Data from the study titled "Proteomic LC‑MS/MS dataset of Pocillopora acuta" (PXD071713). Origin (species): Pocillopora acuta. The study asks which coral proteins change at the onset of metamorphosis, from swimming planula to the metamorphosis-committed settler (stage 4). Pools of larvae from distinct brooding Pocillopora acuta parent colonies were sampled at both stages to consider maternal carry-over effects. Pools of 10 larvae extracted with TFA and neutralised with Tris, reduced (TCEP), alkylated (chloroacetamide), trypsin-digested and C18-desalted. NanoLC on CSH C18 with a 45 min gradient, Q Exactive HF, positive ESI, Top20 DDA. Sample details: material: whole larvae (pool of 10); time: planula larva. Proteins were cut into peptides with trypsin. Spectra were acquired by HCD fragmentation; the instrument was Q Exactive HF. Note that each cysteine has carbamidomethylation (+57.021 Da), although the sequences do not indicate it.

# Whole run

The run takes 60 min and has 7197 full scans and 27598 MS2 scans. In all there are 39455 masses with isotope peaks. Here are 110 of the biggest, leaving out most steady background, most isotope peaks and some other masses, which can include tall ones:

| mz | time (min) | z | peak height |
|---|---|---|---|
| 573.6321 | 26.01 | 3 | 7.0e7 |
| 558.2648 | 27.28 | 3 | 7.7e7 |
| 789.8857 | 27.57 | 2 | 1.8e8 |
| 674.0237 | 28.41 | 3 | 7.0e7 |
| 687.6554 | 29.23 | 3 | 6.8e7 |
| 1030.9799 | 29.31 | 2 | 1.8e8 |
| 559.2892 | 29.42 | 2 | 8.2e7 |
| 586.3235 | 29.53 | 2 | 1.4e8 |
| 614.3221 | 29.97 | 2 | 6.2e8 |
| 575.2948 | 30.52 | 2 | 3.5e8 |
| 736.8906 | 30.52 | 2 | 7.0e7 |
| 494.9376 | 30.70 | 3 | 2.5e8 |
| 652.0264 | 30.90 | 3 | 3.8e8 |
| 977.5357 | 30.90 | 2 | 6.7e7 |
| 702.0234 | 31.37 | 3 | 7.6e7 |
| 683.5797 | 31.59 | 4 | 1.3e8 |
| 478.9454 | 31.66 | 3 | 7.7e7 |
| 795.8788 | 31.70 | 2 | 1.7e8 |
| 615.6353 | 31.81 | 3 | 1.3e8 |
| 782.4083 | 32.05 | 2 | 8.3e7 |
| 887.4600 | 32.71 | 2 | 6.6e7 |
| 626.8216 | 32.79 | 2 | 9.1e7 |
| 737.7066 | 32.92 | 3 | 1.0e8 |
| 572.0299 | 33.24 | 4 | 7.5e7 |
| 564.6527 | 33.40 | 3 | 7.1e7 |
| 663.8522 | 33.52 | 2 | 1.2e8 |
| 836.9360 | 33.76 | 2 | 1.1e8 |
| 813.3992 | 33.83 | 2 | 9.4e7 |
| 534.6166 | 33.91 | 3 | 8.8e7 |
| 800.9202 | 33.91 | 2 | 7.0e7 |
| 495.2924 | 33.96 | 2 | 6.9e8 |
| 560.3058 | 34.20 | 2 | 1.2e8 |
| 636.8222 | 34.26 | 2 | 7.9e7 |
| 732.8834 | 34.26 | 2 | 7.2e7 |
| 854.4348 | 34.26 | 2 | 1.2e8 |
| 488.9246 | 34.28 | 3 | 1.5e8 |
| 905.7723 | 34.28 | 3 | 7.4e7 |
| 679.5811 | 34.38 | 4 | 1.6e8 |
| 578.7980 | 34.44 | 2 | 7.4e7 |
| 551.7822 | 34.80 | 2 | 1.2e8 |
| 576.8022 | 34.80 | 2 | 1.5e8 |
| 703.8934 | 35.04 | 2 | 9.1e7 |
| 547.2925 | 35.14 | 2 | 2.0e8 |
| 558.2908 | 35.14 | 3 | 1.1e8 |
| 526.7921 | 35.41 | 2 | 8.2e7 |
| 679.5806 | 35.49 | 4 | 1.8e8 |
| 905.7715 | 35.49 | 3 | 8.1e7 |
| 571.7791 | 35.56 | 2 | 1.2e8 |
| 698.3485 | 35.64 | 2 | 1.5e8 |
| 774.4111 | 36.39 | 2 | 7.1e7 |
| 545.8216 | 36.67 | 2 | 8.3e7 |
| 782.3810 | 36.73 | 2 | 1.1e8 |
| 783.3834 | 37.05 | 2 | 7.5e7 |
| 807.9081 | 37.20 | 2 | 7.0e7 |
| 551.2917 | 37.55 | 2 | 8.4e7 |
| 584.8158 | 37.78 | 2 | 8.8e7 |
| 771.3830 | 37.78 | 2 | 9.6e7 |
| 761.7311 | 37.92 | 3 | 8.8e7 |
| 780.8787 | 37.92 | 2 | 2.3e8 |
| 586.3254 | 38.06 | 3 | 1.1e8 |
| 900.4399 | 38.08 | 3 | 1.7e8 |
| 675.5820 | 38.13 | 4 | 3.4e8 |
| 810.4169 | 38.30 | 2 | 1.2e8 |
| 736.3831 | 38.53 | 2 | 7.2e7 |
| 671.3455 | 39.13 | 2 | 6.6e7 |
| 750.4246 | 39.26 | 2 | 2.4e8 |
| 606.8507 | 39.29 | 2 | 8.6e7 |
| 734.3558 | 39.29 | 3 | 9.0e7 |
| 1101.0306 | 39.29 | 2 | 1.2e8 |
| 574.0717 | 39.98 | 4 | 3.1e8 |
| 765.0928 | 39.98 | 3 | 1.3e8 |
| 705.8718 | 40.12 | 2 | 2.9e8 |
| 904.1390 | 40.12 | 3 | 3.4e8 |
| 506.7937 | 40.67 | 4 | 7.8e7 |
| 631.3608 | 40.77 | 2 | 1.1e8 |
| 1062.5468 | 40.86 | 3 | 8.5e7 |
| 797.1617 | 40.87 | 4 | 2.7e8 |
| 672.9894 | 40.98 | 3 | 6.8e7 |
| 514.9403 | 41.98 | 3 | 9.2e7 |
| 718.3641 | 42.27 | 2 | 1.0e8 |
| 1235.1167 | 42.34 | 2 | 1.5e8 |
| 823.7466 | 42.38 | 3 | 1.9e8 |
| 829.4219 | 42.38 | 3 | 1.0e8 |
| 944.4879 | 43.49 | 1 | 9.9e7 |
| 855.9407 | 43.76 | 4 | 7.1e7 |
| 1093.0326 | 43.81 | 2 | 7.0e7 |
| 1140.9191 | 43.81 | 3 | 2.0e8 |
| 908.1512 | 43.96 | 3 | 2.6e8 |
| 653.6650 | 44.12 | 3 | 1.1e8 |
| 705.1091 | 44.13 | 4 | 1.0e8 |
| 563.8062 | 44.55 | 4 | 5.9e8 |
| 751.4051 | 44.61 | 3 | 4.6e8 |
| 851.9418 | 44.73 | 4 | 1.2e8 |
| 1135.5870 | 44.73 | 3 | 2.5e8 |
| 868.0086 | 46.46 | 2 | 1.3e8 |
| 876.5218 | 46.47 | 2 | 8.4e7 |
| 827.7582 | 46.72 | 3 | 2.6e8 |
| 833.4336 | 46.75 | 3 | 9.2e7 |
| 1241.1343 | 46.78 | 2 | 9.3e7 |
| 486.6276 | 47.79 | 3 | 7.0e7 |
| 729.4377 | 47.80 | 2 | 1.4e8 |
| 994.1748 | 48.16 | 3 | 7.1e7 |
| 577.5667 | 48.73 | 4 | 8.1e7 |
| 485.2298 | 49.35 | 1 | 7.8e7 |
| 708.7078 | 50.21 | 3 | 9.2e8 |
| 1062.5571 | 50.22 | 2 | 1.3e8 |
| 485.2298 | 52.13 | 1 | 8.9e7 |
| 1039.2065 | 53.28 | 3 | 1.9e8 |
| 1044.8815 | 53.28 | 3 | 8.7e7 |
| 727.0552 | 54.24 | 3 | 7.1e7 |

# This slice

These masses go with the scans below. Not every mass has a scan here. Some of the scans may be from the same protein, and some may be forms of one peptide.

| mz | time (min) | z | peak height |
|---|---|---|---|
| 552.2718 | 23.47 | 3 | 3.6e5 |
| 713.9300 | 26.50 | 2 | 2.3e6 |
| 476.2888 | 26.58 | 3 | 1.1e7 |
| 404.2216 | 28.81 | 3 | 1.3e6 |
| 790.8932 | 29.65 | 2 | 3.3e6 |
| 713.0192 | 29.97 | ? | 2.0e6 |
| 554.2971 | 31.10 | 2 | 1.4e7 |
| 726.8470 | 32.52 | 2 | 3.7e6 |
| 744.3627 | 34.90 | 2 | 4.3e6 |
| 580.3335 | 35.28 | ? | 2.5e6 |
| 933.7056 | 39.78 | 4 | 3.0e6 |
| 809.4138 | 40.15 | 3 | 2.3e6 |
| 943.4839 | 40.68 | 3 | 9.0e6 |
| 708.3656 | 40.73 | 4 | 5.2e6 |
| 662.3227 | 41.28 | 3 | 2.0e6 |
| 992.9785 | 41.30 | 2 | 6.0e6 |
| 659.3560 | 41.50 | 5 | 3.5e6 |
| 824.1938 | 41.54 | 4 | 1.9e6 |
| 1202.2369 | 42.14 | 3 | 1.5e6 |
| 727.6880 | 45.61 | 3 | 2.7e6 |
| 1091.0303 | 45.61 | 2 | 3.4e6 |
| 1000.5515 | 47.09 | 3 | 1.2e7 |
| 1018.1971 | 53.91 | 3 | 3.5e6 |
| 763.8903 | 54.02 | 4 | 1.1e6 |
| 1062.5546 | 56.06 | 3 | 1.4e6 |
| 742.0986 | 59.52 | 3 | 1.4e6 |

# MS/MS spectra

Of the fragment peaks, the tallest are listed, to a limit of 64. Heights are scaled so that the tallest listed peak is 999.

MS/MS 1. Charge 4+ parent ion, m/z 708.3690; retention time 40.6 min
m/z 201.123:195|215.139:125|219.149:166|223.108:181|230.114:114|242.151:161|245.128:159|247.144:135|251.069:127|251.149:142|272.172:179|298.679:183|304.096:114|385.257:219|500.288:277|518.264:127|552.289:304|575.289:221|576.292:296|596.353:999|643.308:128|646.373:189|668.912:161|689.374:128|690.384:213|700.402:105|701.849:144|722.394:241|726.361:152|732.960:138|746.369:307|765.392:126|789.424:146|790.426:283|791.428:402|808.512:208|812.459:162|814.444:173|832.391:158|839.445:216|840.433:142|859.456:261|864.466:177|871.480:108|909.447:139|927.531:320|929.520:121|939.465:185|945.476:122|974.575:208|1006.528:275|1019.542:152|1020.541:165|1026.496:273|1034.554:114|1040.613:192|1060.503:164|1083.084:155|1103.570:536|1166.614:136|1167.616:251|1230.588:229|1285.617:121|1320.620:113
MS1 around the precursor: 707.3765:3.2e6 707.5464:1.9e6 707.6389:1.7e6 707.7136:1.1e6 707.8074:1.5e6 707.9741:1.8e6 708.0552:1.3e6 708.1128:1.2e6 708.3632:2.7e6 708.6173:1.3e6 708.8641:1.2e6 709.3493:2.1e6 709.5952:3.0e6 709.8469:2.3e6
Peptide matches: {"VTSHQGPDDLQAALEGCAAVVIPAGVPR as its M+2 isotope": "75%"}
From: Malate dehydrogenase (pdam_00012092, A0A3M6UR55, Pocillopora damicornis), if the peptide is right
Annotated peaks: 201.123 is b2+; 272.172 is y2+; 298.679 is y6++; 596.353 is y6+; 689.374 is y14-H2O++; 790.426 is y16++; 808.512 is y8+; 1060.503 is b21++; 1320.620 is b13+

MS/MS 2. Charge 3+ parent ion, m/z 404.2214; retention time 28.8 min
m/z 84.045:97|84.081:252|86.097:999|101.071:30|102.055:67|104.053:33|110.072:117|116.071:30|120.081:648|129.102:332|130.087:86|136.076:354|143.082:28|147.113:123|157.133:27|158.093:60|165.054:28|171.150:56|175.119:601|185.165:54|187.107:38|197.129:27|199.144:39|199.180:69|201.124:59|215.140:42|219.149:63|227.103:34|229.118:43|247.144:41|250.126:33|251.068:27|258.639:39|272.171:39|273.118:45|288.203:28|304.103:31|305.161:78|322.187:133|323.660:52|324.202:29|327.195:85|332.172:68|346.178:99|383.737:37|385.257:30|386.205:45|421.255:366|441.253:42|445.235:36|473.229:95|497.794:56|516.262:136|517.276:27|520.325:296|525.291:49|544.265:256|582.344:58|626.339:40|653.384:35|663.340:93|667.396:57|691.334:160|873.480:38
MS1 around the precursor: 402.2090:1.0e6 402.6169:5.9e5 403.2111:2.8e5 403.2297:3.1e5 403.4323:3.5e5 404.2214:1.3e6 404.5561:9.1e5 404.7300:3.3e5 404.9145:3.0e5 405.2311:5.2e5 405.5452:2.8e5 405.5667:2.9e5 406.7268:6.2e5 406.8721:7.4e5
Peptide matches: {"MRGQAFVVFR": "99%"}
From: RRM domain-containing protein (pdam_00007958, A0A3M6UEZ3, Pocillopora damicornis)
Annotated peaks: 84.045 is imm. Q-NH3; 101.071 is imm. Q; 104.053 is imm. M; 120.081 is imm. F; 158.093 is y1-NH3+; 175.119 is y1+; 305.161 is y2-NH3+; 322.187 is y2+; 421.255 is y3+; 445.235 is b8++; 473.229 is b4+; 520.325 is y4+; 544.265 is b5+; 663.340 is a6+; 667.396 is y5+; 691.334 is b6+

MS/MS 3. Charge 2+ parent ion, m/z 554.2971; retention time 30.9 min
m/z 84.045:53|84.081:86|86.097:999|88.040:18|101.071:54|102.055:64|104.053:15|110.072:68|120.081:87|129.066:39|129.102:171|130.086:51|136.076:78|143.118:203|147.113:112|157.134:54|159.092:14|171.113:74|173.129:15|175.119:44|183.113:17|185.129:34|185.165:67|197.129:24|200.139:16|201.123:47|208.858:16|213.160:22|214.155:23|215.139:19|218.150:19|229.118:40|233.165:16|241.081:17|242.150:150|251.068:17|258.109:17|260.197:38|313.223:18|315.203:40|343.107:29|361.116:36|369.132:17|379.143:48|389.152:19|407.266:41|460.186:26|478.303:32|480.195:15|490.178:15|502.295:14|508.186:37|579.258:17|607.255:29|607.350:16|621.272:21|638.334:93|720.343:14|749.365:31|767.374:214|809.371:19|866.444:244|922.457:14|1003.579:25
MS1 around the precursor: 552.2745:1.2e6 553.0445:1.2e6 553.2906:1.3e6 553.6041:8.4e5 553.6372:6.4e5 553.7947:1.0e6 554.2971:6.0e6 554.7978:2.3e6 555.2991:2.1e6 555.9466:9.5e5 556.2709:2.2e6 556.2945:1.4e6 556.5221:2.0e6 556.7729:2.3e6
Peptide matches: {"AGIVECAFIK": "99%"}
From: Malate dehydrogenase (pdam_00012092, A0A3M6UR55, Pocillopora damicornis)
Annotated peaks: 84.045 is imm. E-H2O; 84.081 is imm. K-NH3; 86.097 is imm. L/I; 101.071 is a2+; 102.055 is imm. E; 120.081 is imm. F; 129.066 is b2+; 129.102 is y1-H2O+; 130.086 is y1-NH3+; 143.118 is internal GI-CO; 147.113 is y1+; 171.113 is internal GI; 185.165 is internal IV-CO; 201.123 is internal VE-CO; 213.160 is internal IV; 214.155 is a3+; 229.118 is internal VE; 242.150 is b3+; 260.197 is y2+; 343.107 is internal ECA-H2O; 361.116 is internal ECA; 379.143 is internal CAF; 389.152 is internal VEC; 407.266 is y3+; 460.186 is internal VECA; 478.303 is y4+; 508.186 is internal ECAF; 638.334 is y5+; 749.365 is y6-H2O+; 767.374 is y6+; 866.444 is y7+

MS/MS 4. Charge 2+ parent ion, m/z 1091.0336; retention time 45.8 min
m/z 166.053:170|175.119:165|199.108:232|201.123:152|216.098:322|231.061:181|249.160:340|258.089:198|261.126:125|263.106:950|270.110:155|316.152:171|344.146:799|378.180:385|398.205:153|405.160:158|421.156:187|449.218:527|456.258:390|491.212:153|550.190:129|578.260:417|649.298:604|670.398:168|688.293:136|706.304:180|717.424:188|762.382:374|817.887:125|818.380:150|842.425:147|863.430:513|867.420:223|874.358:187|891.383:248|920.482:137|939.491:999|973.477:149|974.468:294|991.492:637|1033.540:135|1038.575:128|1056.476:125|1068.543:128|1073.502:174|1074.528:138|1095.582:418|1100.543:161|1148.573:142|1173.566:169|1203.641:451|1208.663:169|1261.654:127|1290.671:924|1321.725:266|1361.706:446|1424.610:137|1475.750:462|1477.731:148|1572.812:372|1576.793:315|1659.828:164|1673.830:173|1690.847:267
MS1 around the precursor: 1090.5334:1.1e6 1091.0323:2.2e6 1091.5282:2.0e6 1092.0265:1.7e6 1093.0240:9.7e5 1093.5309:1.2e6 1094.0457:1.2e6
Peptide matches: {"DDLFNTNASIVQTLAEACAK": "99%"}
From: Malate dehydrogenase (pdam_00012092, A0A3M6UR55, Pocillopora damicornis)
Annotated peaks: 201.123 is y2-NH3+; 216.098 is internal NT; 231.061 is b2+; 316.152 is a3+; 344.146 is b3+; 378.180 is y3+; 449.218 is y4+; 491.212 is b4+; 578.260 is y5+; 649.298 is y6+; 688.293 is b6-H2O+; 706.304 is b6+; 762.382 is y7+; 863.430 is y8+; 874.358 is b8-NH3+; 891.383 is b8+; 973.477 is y9-H2O+; 974.468 is y9-NH3+; 991.492 is y9+; 1203.641 is y11+; 1290.671 is y12+; 1361.706 is y13+; 1475.750 is y14+; 1576.793 is y15+; 1673.830 is y16-NH3+; 1690.847 is y16+

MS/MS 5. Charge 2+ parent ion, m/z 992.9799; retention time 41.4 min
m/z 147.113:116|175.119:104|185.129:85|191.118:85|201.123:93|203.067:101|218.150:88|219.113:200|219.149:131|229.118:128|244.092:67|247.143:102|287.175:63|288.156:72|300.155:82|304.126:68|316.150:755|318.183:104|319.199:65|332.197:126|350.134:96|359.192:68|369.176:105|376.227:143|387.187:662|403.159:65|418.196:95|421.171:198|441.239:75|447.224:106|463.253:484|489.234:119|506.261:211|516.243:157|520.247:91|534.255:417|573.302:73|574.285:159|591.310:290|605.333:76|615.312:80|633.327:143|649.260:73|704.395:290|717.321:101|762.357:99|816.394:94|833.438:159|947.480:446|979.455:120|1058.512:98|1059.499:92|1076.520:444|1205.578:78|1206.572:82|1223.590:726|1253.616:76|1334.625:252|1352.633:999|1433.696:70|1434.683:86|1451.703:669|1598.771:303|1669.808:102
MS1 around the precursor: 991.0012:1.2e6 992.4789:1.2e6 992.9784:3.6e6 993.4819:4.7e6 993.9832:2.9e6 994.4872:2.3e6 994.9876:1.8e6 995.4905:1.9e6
Peptide matches: {"SDIAFVEFENELQSGTAK": "99%"}
From: RRM domain-containing protein (pdam_00007958, A0A3M6UEZ3, Pocillopora damicornis)
Annotated peaks: 147.113 is y1+; 185.129 is internal IA; 191.118 is internal AF-CO; 201.123 is y2-NH3+; 203.067 is b2+; 218.150 is y2+; 219.113 is internal AF; 219.149 is internal FV-CO; 229.118 is internal DI; 244.092 is internal EN; 247.143 is internal FV; 288.156 is a3+; 300.155 is internal DIA; 316.150 is b3+; 318.183 is internal AFV; 319.199 is y3+; 332.197 is internal IAF; 359.192 is y4-NH3+; 369.176 is b4-H2O+; 387.187 is b4+; 447.224 is internal DIAF; 463.253 is y5+; 506.261 is a5+; 516.243 is b5-H2O+; 534.255 is b5+; 573.302 is y6-H2O+; 574.285 is y6-NH3+; 591.310 is y6+; 605.333 is a6+; 615.312 is b6-H2O+; 633.327 is b6+; 704.395 is y7+; 833.438 is y8+; 947.480 is y9+; 1058.512 is y10-H2O+; 1059.499 is y10-NH3+; 1076.520 is y10+; 1205.578 is y11-H2O+; 1206.572 is y11-NH3+; 1223.590 is y11+; 1334.625 is y12-H2O+; 1352.633 is y12+; 1433.696 is y13-H2O+; 1434.683 is y13-NH3+; 1451.703 is y13+; 1598.771 is y14+; 1669.808 is y15+

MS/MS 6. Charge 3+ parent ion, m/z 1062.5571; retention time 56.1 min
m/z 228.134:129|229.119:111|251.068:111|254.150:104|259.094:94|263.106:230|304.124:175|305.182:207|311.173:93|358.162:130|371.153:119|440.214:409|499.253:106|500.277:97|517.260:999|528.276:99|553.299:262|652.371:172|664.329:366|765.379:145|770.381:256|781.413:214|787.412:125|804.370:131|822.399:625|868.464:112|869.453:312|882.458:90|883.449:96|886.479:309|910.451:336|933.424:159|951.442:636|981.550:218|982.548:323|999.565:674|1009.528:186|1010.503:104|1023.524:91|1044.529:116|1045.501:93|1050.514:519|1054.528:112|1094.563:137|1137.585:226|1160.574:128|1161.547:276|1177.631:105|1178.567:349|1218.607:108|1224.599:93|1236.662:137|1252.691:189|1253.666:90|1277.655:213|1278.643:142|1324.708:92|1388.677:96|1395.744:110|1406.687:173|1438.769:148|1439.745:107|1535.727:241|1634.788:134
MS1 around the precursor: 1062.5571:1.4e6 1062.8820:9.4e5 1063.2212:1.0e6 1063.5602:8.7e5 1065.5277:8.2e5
Peptide matches: {"QFLGVNQVLPGVGELVEEVQVEGTFPDGTK": "90%"}
From: Urease (PMEA_00016272, A0AAU9X4T2, Pocillopora meandrina)
Annotated peaks: 228.134 is internal QV; 229.119 is internal VE; 254.150 is internal PGV; 259.094 is internal EE; 305.182 is y3+; 311.173 is internal PGVG; 358.162 is internal VEE; 440.214 is internal PGVGE; 499.253 is y5-H2O+; 517.260 is y5+; 528.276 is b5-NH3+; 553.299 is internal PGVGEL; 664.329 is y6+; 765.379 is y7+; 770.381 is b7-NH3+; 787.412 is b7+; 822.399 is y8+; 868.464 is b8-H2O+; 869.453 is b8-NH3+; 886.479 is b8+; 933.424 is y9-H2O+; 951.442 is y9+; 981.550 is b9-H2O+; 982.548 is b9-NH3+; 999.565 is b9+; 1050.514 is y10+; 1161.547 is y11-NH3+; 1178.567 is y11+; 1252.691 is b12+; 1388.677 is y13-H2O+; 1406.687 is y13+; 1438.769 is b14+; 1535.727 is y14+; 1634.788 is y15+

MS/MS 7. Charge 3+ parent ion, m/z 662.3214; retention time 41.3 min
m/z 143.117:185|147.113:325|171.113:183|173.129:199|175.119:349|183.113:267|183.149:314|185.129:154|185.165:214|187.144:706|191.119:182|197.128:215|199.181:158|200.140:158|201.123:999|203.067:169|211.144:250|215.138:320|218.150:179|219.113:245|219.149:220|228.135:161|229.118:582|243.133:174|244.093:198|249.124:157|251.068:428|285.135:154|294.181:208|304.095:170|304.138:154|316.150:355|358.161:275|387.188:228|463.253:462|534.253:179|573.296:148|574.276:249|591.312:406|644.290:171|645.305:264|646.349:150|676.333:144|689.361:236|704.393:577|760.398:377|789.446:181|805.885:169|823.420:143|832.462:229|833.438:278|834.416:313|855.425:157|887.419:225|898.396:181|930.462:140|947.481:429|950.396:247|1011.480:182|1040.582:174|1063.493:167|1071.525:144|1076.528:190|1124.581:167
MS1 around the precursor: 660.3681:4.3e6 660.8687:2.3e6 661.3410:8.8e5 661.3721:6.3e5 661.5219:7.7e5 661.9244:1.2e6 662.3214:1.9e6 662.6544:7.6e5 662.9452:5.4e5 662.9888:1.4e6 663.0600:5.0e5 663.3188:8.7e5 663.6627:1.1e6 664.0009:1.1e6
The same neutral mass as scan 5, at another charge and at about the same time. Recurring here: that scan's y1+, y2+, y5+, y6+, y7+, y8+, y9+ and y10+.
Peptide matches: {"SDIAFVEFENELQSGTAK": "99%"}
From: RRM domain-containing protein (pdam_00007958, A0A3M6UEZ3, Pocillopora damicornis)
Annotated peaks: 147.113 is y1+; 200.140 is y2-H2O+; 201.123 is y2-NH3+; 203.067 is b2+; 218.150 is y2+; 316.150 is b3+; 387.188 is b4+; 463.253 is y5+; 534.253 is b5+; 573.296 is y6-H2O+; 574.276 is y6-NH3+; 591.312 is y6+; 704.393 is y7+; 833.438 is y8+; 930.462 is y9-NH3+; 947.481 is y9+; 1076.528 is y10+

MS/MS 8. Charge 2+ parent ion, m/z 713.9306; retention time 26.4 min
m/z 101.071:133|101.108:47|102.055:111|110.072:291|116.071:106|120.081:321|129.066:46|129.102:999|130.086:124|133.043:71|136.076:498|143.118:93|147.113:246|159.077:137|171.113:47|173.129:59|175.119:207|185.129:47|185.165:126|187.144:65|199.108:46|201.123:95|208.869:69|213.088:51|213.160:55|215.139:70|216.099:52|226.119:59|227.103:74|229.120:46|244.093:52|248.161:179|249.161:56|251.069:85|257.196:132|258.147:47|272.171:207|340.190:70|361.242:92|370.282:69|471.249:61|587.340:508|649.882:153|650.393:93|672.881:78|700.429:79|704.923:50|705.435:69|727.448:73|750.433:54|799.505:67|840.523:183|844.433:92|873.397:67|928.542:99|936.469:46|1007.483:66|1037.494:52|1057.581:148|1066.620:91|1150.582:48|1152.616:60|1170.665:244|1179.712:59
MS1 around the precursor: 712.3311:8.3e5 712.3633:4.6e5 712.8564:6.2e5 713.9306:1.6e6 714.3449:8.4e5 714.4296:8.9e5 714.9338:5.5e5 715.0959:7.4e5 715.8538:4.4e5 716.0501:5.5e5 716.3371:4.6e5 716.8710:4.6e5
Peptide matches: {"KKLEEVIPELTK": "99%"}
From: Malate dehydrogenase (pdam_00012092, A0A3M6UR55, Pocillopora damicornis)
Annotated peaks: 101.108 is a1+; 102.055 is imm. E; 129.102 is y1-H2O+; 130.086 is y1-NH3+; 147.113 is y1+; 248.161 is y2+; 257.196 is b2+; 340.190 is internal IPE; 361.242 is y3+; 370.282 is b3+; 471.249 is internal LEEV; 587.340 is y5+; 649.882 is y11++; 700.429 is y6+; 704.923 is parent-H2O++; 727.448 is b6+; 799.505 is y7+; 840.523 is b7+; 928.542 is y8+; 1057.581 is y9+; 1066.620 is b9+; 1170.665 is y10+; 1179.712 is b10+

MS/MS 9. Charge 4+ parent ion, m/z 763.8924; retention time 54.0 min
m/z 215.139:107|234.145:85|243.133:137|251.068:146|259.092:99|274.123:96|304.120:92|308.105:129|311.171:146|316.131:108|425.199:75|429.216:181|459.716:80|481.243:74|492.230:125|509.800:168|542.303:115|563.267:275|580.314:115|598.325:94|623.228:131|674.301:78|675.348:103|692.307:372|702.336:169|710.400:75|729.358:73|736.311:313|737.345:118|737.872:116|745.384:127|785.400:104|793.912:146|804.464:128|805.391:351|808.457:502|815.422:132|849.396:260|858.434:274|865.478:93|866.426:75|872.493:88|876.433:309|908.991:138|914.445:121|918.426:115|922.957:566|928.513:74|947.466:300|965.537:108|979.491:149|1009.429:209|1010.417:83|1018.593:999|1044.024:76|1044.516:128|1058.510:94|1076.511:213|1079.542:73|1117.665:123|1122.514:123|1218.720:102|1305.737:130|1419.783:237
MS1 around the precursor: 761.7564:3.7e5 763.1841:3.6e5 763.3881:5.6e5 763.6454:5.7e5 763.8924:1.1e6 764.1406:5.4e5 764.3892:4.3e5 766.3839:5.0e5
Peptide matches: {"FCPM[+15.9949]AIICIISNPVNSTVPIASEVFKK as its M+1 isotope": "85%", "FCP[+15.9949]MAIICIISNPVNSTVPIASEVFKK as its M+1 isotope": "5%"}
From: Malate dehydrogenase (pdam_00012092, A0A3M6UR55, Pocillopora damicornis)
Annotated peaks under the best match: 308.105 is b2+; 311.171 is internal NPV; 316.131 is internal PM[+15.9949]A; 429.216 is internal PM[+15.9949]AI; 509.800 is y9++; 542.303 is internal PM[+15.9949]AII; 623.228 is b5+; 702.336 is internal PM[+15.9949]AIIC; 710.400 is y13++; 736.311 is b6+; 785.400 is b7-CH4SO+; 808.457 is y7+; 849.396 is b7+; 865.478 is y16++; 908.991 is y17++; 965.537 is y18++; 1009.429 is b8+; 1018.593 is y9+; 1058.510 is b9-CH4SO+; 1117.665 is y10+; 1122.514 is b9+; 1218.720 is y11+; 1305.737 is y12+; 1419.783 is y13+

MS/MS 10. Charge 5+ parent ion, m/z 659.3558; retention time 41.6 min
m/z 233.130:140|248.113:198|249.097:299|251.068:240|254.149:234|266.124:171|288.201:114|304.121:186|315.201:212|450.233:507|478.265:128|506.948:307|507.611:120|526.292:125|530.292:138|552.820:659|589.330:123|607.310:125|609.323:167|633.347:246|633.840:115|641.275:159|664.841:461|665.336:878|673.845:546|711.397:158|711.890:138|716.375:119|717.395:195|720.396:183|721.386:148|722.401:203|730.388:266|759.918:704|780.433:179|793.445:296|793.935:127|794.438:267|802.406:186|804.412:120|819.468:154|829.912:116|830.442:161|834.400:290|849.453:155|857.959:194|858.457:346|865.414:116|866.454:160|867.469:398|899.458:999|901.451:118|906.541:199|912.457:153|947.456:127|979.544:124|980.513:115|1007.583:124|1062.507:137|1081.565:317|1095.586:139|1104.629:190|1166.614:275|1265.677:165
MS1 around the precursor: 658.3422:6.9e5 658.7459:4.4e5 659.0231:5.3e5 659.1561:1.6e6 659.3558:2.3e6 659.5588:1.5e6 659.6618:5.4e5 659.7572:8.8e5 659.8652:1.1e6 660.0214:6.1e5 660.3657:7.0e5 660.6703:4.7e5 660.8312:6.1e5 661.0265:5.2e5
Peptide matches: {"QHPAISHLALYDIVNTPGVVADISHINTPAK as its M+1 isotope": "85%", "QHPAISHLALYDIVN[+0.9840]TPGVVADISHINTPAK": "5%"}
From: Malate dehydrogenase (pdam_00012092, A0A3M6UR55, Pocillopora damicornis)
Annotated peaks under the best match: 248.113 is b2-H2O+; 249.097 is b2-NH3+; 254.149 is internal PGV; 266.124 is b2+; 315.201 is y3+; 478.265 is b9++; 506.948 is y15+++; 526.292 is b10-NH3++; 530.292 is y5+; 633.347 is y12++; 664.841 is b12-H2O++; 665.336 is b12-NH3++; 673.845 is b12++; 711.397 is y14++; 721.386 is b13-H2O++; 730.388 is b13++; 759.918 is y15++; 780.433 is y7+; 849.453 is y8-H2O+; 858.457 is y17-H2O++; 866.454 is b8-H2O+; 867.469 is y8+; 1095.586 is y10+; 1166.614 is y11+; 1265.677 is y12+

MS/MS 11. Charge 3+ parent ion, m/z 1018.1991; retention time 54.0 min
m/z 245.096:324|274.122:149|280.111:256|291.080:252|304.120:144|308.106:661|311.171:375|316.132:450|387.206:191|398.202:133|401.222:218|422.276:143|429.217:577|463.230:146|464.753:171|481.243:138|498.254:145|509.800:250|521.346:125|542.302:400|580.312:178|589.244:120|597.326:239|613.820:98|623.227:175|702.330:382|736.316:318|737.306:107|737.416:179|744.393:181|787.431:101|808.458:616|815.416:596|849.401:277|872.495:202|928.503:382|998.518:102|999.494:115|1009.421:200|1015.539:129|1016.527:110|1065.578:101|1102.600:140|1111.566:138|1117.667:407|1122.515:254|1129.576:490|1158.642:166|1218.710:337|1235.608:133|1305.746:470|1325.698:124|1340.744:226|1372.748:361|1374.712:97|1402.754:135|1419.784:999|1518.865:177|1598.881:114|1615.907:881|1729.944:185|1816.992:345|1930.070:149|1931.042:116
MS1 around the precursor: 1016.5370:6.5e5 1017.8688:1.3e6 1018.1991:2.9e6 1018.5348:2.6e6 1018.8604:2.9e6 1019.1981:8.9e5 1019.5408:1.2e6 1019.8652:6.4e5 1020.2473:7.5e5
Peptide matches: {"FCPM[+15.9949]AIICIISNPVNSTVPIASEVFKK as its M+1 isotope": "90%", "FCP[+15.9949]MAIICIISNPVNSTVPIASEVFKK as its M+1 isotope": "5%"}
From: Malate dehydrogenase (pdam_00012092, A0A3M6UR55, Pocillopora damicornis)
Annotated peaks under the best match: 245.096 is internal PM[+15.9949]; 274.122 is internal IC; 280.111 is a2+; 308.106 is b2+; 311.171 is internal NPV; 316.132 is internal PM[+15.9949]A; 387.206 is internal IIC; 398.202 is internal SNPV; 422.276 is y3+; 429.217 is internal PM[+15.9949]AI; 498.254 is internal PIASE; 509.800 is y9++; 521.346 is y4+; 542.302 is internal PM[+15.9949]AII; 597.326 is internal PIASEV; 623.227 is b5+; 702.330 is internal PM[+15.9949]AIIC; 736.316 is b6+; 737.416 is y6+; 808.458 is y7+; 849.401 is b7+; 1009.421 is b8+; 1117.667 is y10+; 1122.515 is b9+; 1158.642 is y21++; 1218.710 is y11+; 1235.608 is b10+; 1305.746 is y12+; 1340.744 is y25-CH4SO++; 1372.748 is y25++; 1402.754 is y13-NH3+; 1419.784 is y13+; 1518.865 is y14+; 1598.881 is y15-NH3+; 1615.907 is y15+; 1729.944 is y16+; 1816.992 is y17+; 1930.070 is y18+

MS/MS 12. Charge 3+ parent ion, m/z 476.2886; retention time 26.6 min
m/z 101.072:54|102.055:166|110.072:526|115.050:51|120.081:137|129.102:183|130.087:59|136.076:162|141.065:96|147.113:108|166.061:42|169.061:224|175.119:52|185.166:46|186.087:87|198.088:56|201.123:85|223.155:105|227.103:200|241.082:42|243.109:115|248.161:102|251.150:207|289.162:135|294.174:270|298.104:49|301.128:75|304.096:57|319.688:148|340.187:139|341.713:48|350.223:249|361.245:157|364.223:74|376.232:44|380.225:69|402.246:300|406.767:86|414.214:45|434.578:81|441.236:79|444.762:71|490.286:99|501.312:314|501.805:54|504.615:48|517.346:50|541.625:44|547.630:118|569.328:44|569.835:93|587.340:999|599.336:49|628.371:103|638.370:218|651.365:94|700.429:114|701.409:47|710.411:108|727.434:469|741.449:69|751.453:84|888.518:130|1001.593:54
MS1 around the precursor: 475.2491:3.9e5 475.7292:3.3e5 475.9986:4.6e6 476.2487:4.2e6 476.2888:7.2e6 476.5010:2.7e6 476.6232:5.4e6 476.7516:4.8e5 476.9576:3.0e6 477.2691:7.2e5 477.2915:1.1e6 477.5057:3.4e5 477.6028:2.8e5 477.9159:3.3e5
The same neutral mass as scan 8, at another charge and at about the same time. Recurring here: that scan's b6+, y1+, y2+, y3+, y5+ and y6+.
Peptide matches: {"KKLEEVIPELTK": "99%"}
From: Malate dehydrogenase (pdam_00012092, A0A3M6UR55, Pocillopora damicornis)
Annotated peaks: 102.055 is imm. E; 129.102 is b2++; 130.087 is y1-NH3+; 147.113 is y1+; 248.161 is y2+; 294.174 is y5++; 340.187 is internal IPE; 341.713 is y6-H2O++; 361.245 is y3+; 364.223 is b6++; 441.236 is internal PELT; 490.286 is y4+; 569.328 is y5-H2O+; 587.340 is y5+; 628.371 is b5+; 700.429 is y6+; 710.411 is b6-NH3+; 727.434 is b6+
Likely interfering peptide: EGGQEVYHLHIHVLGGR [z=4] - 175.119 is y1+; 289.162 is y3+; 402.246 is y4+; 501.312 is y5+; 638.370 is y6+; 751.453 is y7+; 888.518 is y8+

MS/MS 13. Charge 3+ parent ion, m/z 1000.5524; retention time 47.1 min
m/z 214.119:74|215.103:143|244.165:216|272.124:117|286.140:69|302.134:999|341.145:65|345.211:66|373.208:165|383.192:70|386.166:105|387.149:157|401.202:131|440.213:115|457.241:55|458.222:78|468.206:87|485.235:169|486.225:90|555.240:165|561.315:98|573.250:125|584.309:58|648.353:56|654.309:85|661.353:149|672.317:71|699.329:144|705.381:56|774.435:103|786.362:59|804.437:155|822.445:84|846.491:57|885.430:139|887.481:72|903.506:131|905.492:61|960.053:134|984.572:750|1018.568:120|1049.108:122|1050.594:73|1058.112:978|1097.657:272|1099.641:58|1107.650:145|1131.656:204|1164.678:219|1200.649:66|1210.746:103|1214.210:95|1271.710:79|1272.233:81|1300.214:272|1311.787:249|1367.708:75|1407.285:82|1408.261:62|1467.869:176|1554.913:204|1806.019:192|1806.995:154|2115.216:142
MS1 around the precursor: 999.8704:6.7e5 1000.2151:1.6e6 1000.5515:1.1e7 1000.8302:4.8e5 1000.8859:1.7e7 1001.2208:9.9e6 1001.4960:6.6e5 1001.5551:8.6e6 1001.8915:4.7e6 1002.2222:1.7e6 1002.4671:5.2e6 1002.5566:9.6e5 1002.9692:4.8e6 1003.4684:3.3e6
Peptide matches: {"SVDVGDVNVPVIGGHSGVTILPLLSQTTPK": "99%"}
From: Malate dehydrogenase (pdam_00012092, A0A3M6UR55, Pocillopora damicornis)
Annotated peaks: 214.119 is internal VN; 215.103 is internal VD; 244.165 is y2+; 272.124 is internal DVG; 302.134 is b3+; 345.211 is y3+; 373.208 is a4+; 383.192 is b4-H2O+; 386.166 is internal GDVN; 387.149 is internal DVGD; 401.202 is b4+; 440.213 is b5-H2O+; 458.222 is b5+; 555.240 is b6-H2O+; 561.315 is internal PVIGGH; 573.250 is b6+; 654.309 is b7-H2O+; 661.353 is y6+; 672.317 is b7+; 774.435 is y7+; 786.362 is b8+; 846.491 is y16++; 885.430 is b9+; 903.506 is y18++; 960.053 is y19++; 984.572 is y9+; 1049.108 is y21-H2O++; 1058.112 is y21++; 1097.657 is y10+; 1107.650 is y22++; 1164.678 is y23++; 1210.746 is y11+; 1214.210 is y24++; 1271.710 is y25++; 1300.214 is y26++; 1311.787 is y12+; 1407.285 is y28++; 1467.869 is y14+; 1554.913 is y15+; 1806.019 is y18+; 2115.216 is y21+

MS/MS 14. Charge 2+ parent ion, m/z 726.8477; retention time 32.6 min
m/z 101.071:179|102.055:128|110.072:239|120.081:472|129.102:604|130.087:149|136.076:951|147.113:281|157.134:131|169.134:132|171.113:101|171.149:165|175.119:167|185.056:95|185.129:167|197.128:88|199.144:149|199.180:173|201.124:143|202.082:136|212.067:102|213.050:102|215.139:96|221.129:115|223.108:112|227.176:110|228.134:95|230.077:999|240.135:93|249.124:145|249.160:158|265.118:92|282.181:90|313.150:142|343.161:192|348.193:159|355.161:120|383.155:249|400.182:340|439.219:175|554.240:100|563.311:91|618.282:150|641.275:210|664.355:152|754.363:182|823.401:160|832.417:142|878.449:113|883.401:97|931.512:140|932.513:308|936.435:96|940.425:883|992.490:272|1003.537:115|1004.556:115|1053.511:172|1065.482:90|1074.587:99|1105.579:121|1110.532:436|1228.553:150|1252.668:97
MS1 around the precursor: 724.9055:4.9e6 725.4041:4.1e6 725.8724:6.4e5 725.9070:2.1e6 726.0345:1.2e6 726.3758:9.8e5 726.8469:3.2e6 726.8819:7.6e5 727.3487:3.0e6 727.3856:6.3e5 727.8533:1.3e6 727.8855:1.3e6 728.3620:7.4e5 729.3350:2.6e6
Peptide matches: {"DNLGIGELSDYEK": "99%"}
From: Malate dehydrogenase (pdam_00012092, A0A3M6UR55, Pocillopora damicornis)
Annotated peaks: 102.055 is imm. E; 129.102 is y1-H2O+; 130.087 is y1-NH3+; 136.076 is imm. Y; 147.113 is y1+; 171.113 is internal LG; 201.124 is internal LS; 202.082 is a2+; 212.067 is b2-H2O+; 213.050 is b2-NH3+; 228.134 is internal NL; 230.077 is b2+; 343.161 is b3+; 383.155 is b4-NH3+; 400.182 is b4+; 439.219 is y3+; 554.240 is y4+; 641.275 is y5+; 754.363 is y6+; 883.401 is y7+; 940.425 is y8+; 1053.511 is y9+; 1110.532 is y10+

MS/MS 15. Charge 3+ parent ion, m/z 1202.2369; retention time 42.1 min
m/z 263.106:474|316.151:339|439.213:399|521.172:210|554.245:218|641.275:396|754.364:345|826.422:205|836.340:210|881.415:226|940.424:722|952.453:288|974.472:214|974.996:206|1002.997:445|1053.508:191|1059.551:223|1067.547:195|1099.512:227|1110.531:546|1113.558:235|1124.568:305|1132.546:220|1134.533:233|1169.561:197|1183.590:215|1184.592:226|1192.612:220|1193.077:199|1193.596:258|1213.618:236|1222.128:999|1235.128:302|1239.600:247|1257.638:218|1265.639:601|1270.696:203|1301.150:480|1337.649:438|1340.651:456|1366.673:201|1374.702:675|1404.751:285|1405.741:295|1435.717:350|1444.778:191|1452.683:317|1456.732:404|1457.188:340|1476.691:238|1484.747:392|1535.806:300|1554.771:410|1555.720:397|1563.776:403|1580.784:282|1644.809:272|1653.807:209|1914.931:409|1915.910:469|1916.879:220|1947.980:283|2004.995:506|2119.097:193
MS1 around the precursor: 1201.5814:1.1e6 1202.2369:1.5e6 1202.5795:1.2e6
Peptide matches: {"SDICGTGYFASPVELGPNGVKDNLGIGELSDYEK as its M+3 isotope": "99%"}
From: Malate dehydrogenase (pdam_00012092, A0A3M6UR55, Pocillopora damicornis)
Annotated peaks: 316.151 is b3+; 439.213 is y3+; 554.245 is y4+; 641.275 is y5+; 754.364 is y6+; 836.340 is b8-H2O+; 940.424 is y8+; 974.472 is y18++; 1002.997 is y19++; 1053.508 is y9+; 1059.551 is y20++; 1110.531 is y10+; 1213.618 is y23-NH3++; 1222.128 is y23++; 1265.639 is y24++; 1301.150 is y25++; 1337.649 is y12+; 1374.702 is y26++; 1452.683 is y13+; 1484.747 is y28++; 1554.771 is y30-H2O++; 1563.776 is y30++; 1580.784 is y14+; 1947.980 is y18+; 2004.995 is y19+

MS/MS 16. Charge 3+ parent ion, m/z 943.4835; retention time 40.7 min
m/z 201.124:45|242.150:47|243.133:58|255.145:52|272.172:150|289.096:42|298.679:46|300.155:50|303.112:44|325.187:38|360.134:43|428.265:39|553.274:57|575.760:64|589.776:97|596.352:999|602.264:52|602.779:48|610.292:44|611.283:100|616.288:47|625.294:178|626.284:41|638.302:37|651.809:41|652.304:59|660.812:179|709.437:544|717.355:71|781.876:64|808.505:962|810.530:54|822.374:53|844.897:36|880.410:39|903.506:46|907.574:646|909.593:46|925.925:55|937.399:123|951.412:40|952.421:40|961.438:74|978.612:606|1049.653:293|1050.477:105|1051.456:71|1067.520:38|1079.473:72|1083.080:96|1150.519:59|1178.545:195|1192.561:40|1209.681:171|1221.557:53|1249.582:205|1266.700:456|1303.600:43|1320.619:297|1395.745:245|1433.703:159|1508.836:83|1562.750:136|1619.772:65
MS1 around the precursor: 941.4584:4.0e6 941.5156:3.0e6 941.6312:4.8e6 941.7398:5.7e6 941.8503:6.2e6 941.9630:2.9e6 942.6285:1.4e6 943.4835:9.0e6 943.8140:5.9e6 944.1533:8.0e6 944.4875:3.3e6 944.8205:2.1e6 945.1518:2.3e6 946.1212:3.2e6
Peptide matches: {"VTSHQGPDDLQAALEGCAAVVIPAGVPR": "99%"}
From: Malate dehydrogenase (pdam_00012092, A0A3M6UR55, Pocillopora damicornis)
Annotated peaks: 201.124 is b2+; 242.150 is internal LQ; 243.133 is internal LE; 255.145 is y2-NH3+; 272.172 is y2+; 289.096 is internal GCA; 298.679 is y6++; 300.155 is internal LEG; 303.112 is internal CAA; 325.187 is internal PAGV; 360.134 is internal GCAA; 428.265 is y4+; 553.274 is b5+; 589.776 is b11++; 596.352 is y6+; 610.292 is b6+; 616.288 is b12-H2O++; 625.294 is b12++; 651.809 is b13-H2O++; 652.304 is b13-NH3++; 660.812 is b13++; 709.437 is y7+; 717.355 is b14++; 781.876 is b15++; 808.505 is y8+; 822.374 is b8+; 907.574 is y9+; 925.925 is b18++; 937.399 is b9+; 961.438 is b19++; 978.612 is y10+; 1049.653 is y11+; 1050.477 is b10+; 1178.545 is b11+; 1209.681 is y12+; 1249.582 is b12+; 1266.700 is y13+; 1303.600 is b13-NH3+; 1320.619 is b13+; 1395.745 is y14+; 1433.703 is b14+; 1508.836 is y15+; 1562.750 is b15+; 1619.772 is b16+

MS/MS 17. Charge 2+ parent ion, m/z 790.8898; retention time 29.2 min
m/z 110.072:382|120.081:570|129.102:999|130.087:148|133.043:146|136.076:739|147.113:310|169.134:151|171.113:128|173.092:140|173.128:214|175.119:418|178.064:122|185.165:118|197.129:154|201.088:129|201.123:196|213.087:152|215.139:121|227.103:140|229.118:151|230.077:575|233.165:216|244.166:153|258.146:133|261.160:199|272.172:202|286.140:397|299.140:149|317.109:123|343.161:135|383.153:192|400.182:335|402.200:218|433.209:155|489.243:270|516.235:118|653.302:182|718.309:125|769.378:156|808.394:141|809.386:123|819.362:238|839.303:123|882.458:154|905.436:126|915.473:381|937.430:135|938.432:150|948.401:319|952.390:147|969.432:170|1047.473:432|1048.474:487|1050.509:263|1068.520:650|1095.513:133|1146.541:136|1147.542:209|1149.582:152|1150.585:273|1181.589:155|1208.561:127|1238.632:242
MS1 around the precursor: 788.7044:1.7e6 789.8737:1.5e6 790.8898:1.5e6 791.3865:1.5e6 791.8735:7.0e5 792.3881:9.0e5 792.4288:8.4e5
Against scan 14, the neutral mass is about 128.08 Da heavier. Shared peaks include scan 14's b2+, b3+, b4+ and y1+. Moved by the same mass: scan 14's y6+ to 882.458 (y7+ here), y8+ to 1068.520 (y9+ here), y10+ to 1238.632 (y11+ here).
Peptide matches: {"DNLGIGELSDYEKK": "90%"}
From: Malate dehydrogenase (pdam_00012092, A0A3M6UR55, Pocillopora damicornis)
Annotated peaks: 129.102 is y1-H2O+; 130.087 is y1-NH3+; 136.076 is imm. Y; 147.113 is y1+; 230.077 is b2+; 343.161 is b3+; 383.153 is b4-NH3+; 400.182 is b4+; 769.378 is y6+; 882.458 is y7+; 1050.509 is y9-H2O+; 1068.520 is y9+; 1238.632 is y11+

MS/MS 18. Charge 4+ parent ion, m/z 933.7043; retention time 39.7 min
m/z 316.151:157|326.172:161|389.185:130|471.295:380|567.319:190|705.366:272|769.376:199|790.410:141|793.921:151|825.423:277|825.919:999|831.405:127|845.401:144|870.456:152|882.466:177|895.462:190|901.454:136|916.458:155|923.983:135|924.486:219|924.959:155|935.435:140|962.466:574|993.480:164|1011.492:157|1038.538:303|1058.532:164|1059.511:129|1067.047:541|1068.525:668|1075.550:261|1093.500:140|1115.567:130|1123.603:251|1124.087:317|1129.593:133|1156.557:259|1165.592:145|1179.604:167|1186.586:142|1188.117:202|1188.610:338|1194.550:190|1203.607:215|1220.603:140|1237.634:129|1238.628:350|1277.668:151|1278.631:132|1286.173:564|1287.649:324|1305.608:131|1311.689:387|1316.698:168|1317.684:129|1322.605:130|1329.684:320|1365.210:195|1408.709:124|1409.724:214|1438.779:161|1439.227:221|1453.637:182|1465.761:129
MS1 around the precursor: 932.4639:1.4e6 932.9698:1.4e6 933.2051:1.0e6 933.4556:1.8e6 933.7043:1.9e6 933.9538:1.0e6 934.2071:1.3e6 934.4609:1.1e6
Peptide matches: {"SDICGTGYFASPVELGPNGVKDNLGIGELSDYEKK as its M+2 isotope": "90%"}
From: Malate dehydrogenase (pdam_00012092, A0A3M6UR55, Pocillopora damicornis)
Annotated peaks: 316.151 is b3+; 326.172 is internal PVE; 567.319 is y4+; 769.376 is y6+; 825.423 is y23+++; 882.466 is y7+; 895.462 is y16-H2O++; 923.983 is y17-H2O++; 924.486 is y17-NH3++; 993.480 is y8-H2O+; 1011.492 is y8+; 1038.538 is y19++; 1058.532 is y20-NH3++; 1067.047 is y20++; 1068.525 is y9+; 1123.603 is y21++; 1179.604 is y22-NH3++; 1188.117 is y22++; 1188.610 is y22++ M+1; 1220.603 is y11-H2O+; 1237.634 is y23++; 1238.628 is y11+; 1277.668 is y24-NH3++; 1286.173 is y24++; 1329.684 is y25++; 1365.210 is y26++; 1465.761 is y13+

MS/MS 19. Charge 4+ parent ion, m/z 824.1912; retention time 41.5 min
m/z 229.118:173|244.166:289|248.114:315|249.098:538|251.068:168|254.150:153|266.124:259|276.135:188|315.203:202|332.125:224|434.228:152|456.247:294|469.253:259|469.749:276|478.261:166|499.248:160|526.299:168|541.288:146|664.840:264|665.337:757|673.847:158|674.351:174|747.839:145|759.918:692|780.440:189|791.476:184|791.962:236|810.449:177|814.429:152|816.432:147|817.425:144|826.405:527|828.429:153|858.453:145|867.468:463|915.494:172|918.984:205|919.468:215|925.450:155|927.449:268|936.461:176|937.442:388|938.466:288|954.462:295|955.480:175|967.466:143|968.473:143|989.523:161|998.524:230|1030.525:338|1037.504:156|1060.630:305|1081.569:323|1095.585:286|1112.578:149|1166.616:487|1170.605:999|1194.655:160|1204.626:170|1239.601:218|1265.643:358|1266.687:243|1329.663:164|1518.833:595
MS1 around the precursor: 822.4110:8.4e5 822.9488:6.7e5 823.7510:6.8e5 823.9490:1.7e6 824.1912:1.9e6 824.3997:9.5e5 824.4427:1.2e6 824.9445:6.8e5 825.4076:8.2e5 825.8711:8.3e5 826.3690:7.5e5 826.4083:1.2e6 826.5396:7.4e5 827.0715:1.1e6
Peptide matches: {"QHPAISHLALYDIVNTPGVVADISHINTPAK as its M+2 isotope": "75%", "QHPAISHLALYDIVN[+0.9840]TPGVVADISHINTPAK as its M+1 isotope": "15%"}
From: Malate dehydrogenase (pdam_00012092, A0A3M6UR55, Pocillopora damicornis)
Annotated peaks under the best match: 229.118 is internal DI; 248.114 is b2-H2O+; 249.098 is b2-NH3+; 254.150 is internal PGV; 266.124 is b2+; 315.203 is y3+; 434.228 is b8-NH3++; 469.253 is b9-H2O++; 469.749 is b9-NH3++; 478.261 is b9++; 664.840 is b12-H2O++; 665.337 is b12-NH3++; 673.847 is b12++; 674.351 is b12++ M+1; 759.918 is y15++; 780.440 is y7+; 810.449 is y16++; 828.429 is b15-NH3++; 858.453 is y17-H2O++; 867.468 is y8+; 1095.585 is y10+; 1112.578 is y21++; 1166.616 is y11+; 1329.663 is b12-NH3+; 1518.833 is y15+

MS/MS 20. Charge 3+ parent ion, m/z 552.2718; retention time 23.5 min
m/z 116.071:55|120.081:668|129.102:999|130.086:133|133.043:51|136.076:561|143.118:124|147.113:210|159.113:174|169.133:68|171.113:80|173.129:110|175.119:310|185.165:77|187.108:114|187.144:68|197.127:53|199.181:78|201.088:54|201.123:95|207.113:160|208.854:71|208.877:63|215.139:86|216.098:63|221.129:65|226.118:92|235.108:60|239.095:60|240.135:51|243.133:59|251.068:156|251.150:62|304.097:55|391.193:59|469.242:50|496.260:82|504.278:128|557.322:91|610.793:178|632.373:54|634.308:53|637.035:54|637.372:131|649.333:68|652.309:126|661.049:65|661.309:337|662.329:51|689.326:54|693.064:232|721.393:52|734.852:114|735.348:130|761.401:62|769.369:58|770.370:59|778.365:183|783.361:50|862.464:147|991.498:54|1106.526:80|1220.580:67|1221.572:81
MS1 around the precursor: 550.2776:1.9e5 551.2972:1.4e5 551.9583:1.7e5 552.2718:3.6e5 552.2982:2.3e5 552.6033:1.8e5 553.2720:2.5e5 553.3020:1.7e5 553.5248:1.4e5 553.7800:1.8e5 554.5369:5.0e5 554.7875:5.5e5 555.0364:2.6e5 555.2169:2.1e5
Peptide matches: {"VSFTNDETEKLTDR": "90%"}
From: Malate dehydrogenase (pdam_00012092, A0A3M6UR55, Pocillopora damicornis)
Annotated peaks: 120.081 is imm. F; 159.113 is a2+; 175.119 is y1+; 187.108 is b2+; 391.193 is y3+; 496.260 is y8++; 504.278 is y4+; 610.793 is y10++; 632.373 is y5+; 652.309 is y11-H2O++; 661.309 is y11++; 734.852 is y12++; 735.348 is y12++ M+1; 769.369 is y13-H2O++; 778.365 is y13++; 862.464 is y7+; 991.498 is y8+; 1106.526 is y9+; 1220.580 is y10+

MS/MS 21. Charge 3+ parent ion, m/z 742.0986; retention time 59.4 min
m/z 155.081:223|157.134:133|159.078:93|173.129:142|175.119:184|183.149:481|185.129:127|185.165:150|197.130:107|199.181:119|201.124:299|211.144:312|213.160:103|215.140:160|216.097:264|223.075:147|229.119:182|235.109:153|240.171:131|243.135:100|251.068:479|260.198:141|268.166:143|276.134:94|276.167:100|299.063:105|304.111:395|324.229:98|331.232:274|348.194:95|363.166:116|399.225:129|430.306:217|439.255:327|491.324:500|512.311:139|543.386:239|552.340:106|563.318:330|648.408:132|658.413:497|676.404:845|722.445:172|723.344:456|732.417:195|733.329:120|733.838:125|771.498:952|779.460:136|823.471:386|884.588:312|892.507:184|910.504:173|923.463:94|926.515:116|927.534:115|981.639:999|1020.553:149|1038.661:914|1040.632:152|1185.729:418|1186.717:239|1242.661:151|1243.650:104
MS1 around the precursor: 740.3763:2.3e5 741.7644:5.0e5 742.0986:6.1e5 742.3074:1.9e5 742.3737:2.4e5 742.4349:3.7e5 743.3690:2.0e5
Peptide matches: {"KSLYAIFSQFGPILDIVALK as its M+1 isotope": "99%"}
From: RRM domain-containing protein (pdam_00007958, A0A3M6UEZ3, Pocillopora damicornis)
Annotated peaks: 155.081 is internal GP; 157.134 is internal AI-CO; 173.129 is internal SL-CO; 183.149 is internal PI-CO; 185.129 is internal AI; 185.165 is internal IV-CO; 201.124 is internal SL; 211.144 is internal PI; 213.160 is internal IV; 216.097 is internal SQ; 229.119 is internal LD; 235.109 is internal YA; 260.198 is y2+; 268.166 is internal GPI; 276.134 is internal QF; 324.229 is internal PIL; 331.232 is y3+; 348.194 is internal LYA; 363.166 is internal FSQ; 399.225 is internal DIVA; 430.306 is y4+; 439.255 is internal PILD; 491.324 is y9++; 543.386 is y5+; 552.340 is internal PILDI; 563.318 is b5+; 648.408 is a6+; 658.413 is y6+; 676.404 is b6+; 771.498 is y7+; 823.471 is b7+; 884.588 is y8+; 892.507 is b8-H2O+; 910.504 is b8+; 981.639 is y9+; 1020.553 is b9-H2O+; 1038.661 is y10+; 1185.729 is y11+; 1242.661 is b11+

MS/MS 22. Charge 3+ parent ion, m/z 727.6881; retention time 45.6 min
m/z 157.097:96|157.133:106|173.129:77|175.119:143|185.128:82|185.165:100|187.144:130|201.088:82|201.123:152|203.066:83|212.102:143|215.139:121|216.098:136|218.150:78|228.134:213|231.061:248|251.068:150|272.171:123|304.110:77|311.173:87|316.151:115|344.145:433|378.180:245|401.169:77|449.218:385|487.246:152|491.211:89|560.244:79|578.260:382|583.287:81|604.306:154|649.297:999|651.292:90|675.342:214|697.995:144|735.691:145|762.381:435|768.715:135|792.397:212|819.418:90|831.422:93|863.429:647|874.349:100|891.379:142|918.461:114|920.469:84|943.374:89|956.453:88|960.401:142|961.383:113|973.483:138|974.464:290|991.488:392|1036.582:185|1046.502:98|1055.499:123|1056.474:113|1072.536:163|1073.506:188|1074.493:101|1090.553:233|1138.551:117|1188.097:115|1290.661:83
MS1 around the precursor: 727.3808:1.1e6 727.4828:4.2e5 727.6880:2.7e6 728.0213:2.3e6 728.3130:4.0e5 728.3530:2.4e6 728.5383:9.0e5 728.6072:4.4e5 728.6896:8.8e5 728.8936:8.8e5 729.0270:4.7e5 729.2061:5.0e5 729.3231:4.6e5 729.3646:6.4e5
Same neutral mass as scan 4, at another charge and at about the same time. Recurring here: that scan's y3+, y4+, y5+, y6+, y7+, y8+, y9+ and y12+.
Peptide matches: {"DDLFNTNASIVQTLAEACAK": "99%"}
From: Malate dehydrogenase (pdam_00012092, A0A3M6UR55, Pocillopora damicornis)
Annotated peaks: 157.133 is internal LA-CO; 185.128 is internal LA; 187.144 is internal TL-CO; 201.088 is internal AE; 201.123 is y2-NH3+; 203.066 is a2+; 215.139 is internal TL; 216.098 is internal NT; 218.150 is y2+; 228.134 is internal VQ; 231.061 is b2+; 316.151 is a3+; 344.145 is b3+; 378.180 is y3+; 449.218 is y4+; 487.246 is y9-H2O++; 491.211 is b4+; 560.244 is y5-H2O+; 578.260 is y5+; 649.297 is y6+; 762.381 is y7+; 863.429 is y8+; 874.349 is b8-NH3+; 891.379 is b8+; 960.401 is b9-H2O+; 961.383 is b9-NH3+; 973.483 is y9-H2O+; 974.464 is y9-NH3+; 991.488 is y9+; 1072.536 is y10-H2O+; 1090.553 is y10+; 1290.661 is y12+

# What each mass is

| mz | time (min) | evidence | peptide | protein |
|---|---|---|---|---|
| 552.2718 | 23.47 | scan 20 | VSFTNDETEKLTDR | Malate dehydrogenase (A0A3M6UR55) |
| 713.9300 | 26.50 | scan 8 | KKLEEVIPELTK | Malate dehydrogenase (A0A3M6UR55) |
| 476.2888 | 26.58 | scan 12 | KKLEEVIPELTK | Malate dehydrogenase (A0A3M6UR55) |
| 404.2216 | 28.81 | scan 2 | MRGQAFVVFR | RRM domain-containing protein (A0A3M6UEZ3) |
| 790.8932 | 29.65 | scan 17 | DNLGIGELSDYEKK | Malate dehydrogenase (A0A3M6UR55) |
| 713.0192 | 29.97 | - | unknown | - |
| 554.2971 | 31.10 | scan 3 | AGIVECAFIK | Malate dehydrogenase (A0A3M6UR55) |
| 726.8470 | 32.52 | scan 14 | DNLGIGELSDYEK | Malate dehydrogenase (A0A3M6UR55) |
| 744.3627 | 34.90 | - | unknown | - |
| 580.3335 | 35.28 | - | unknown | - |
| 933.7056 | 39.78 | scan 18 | SDICGTGYFASPVELGPNGVKDNLGIGELSDYEKK as its M+2 isotope | Malate dehydrogenase (A0A3M6UR55) |
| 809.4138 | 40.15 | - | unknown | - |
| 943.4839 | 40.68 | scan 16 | VTSHQGPDDLQAALEGCAAVVIPAGVPR | Malate dehydrogenase (A0A3M6UR55) |
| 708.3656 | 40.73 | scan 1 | VTSHQGPDDLQAALEGCAAVVIPAGVPR as its M+2 isotope (uncertain) | Malate dehydrogenase (A0A3M6UR55), if the peptide is right |
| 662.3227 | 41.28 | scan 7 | SDIAFVEFENELQSGTAK | RRM domain-containing protein (A0A3M6UEZ3) |
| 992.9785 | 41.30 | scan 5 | SDIAFVEFENELQSGTAK | RRM domain-containing protein (A0A3M6UEZ3) |
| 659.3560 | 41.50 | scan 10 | QHPAISHLALYDIVNTPGVVADISHINTPAK as its M+1 isotope | Malate dehydrogenase (A0A3M6UR55) |
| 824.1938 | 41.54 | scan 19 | QHPAISHLALYDIVNTPGVVADISHINTPAK as its M+2 isotope (uncertain) | Malate dehydrogenase (A0A3M6UR55) |
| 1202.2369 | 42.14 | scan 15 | SDICGTGYFASPVELGPNGVKDNLGIGELSDYEK as its M+3 isotope | Malate dehydrogenase (A0A3M6UR55) |
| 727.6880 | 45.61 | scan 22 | DDLFNTNASIVQTLAEACAK | Malate dehydrogenase (A0A3M6UR55) |
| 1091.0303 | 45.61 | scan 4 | DDLFNTNASIVQTLAEACAK | Malate dehydrogenase (A0A3M6UR55) |
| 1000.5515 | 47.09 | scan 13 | SVDVGDVNVPVIGGHSGVTILPLLSQTTPK | Malate dehydrogenase (A0A3M6UR55) |
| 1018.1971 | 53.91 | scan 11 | FCPM[+15.9949]AIICIISNPVNSTVPIASEVFKK as its M+1 isotope (site uncertain) | Malate dehydrogenase (A0A3M6UR55) |
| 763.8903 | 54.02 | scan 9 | FCPM[+15.9949]AIICIISNPVNSTVPIASEVFKK as its M+1 isotope (site uncertain) | Malate dehydrogenase (A0A3M6UR55) |
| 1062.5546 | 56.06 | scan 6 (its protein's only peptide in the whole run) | QFLGVNQVLPGVGELVEEVQVEGTFPDGTK | Urease (A0AAU9X4T2) (rests on one peptide) |
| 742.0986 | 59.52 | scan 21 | KSLYAIFSQFGPILDIVALK as its M+1 isotope | RRM domain-containing protein (A0A3M6UEZ3) |

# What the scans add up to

- Scans 2, 5, 7 and 21: 3 peptides of RRM domain-containing protein (pdam_00007958, A0A3M6UEZ3, Pocillopora damicornis). These scans cover residues 25-44, 48-57 and 196-213 of its 234 residues.
- Scans 3, 4, 8, 9, 10, 11, 12, 13, 14, 15, 16, 17, 18, 19, 20 and 22: 12 peptides of Malate dehydrogenase (pdam_00012092, A0A3M6UR55, Pocillopora damicornis). These scans cover residues 48-106, 113-159, 188-231 and 255-310 of its 322 residues. Scan 1 may belong here too.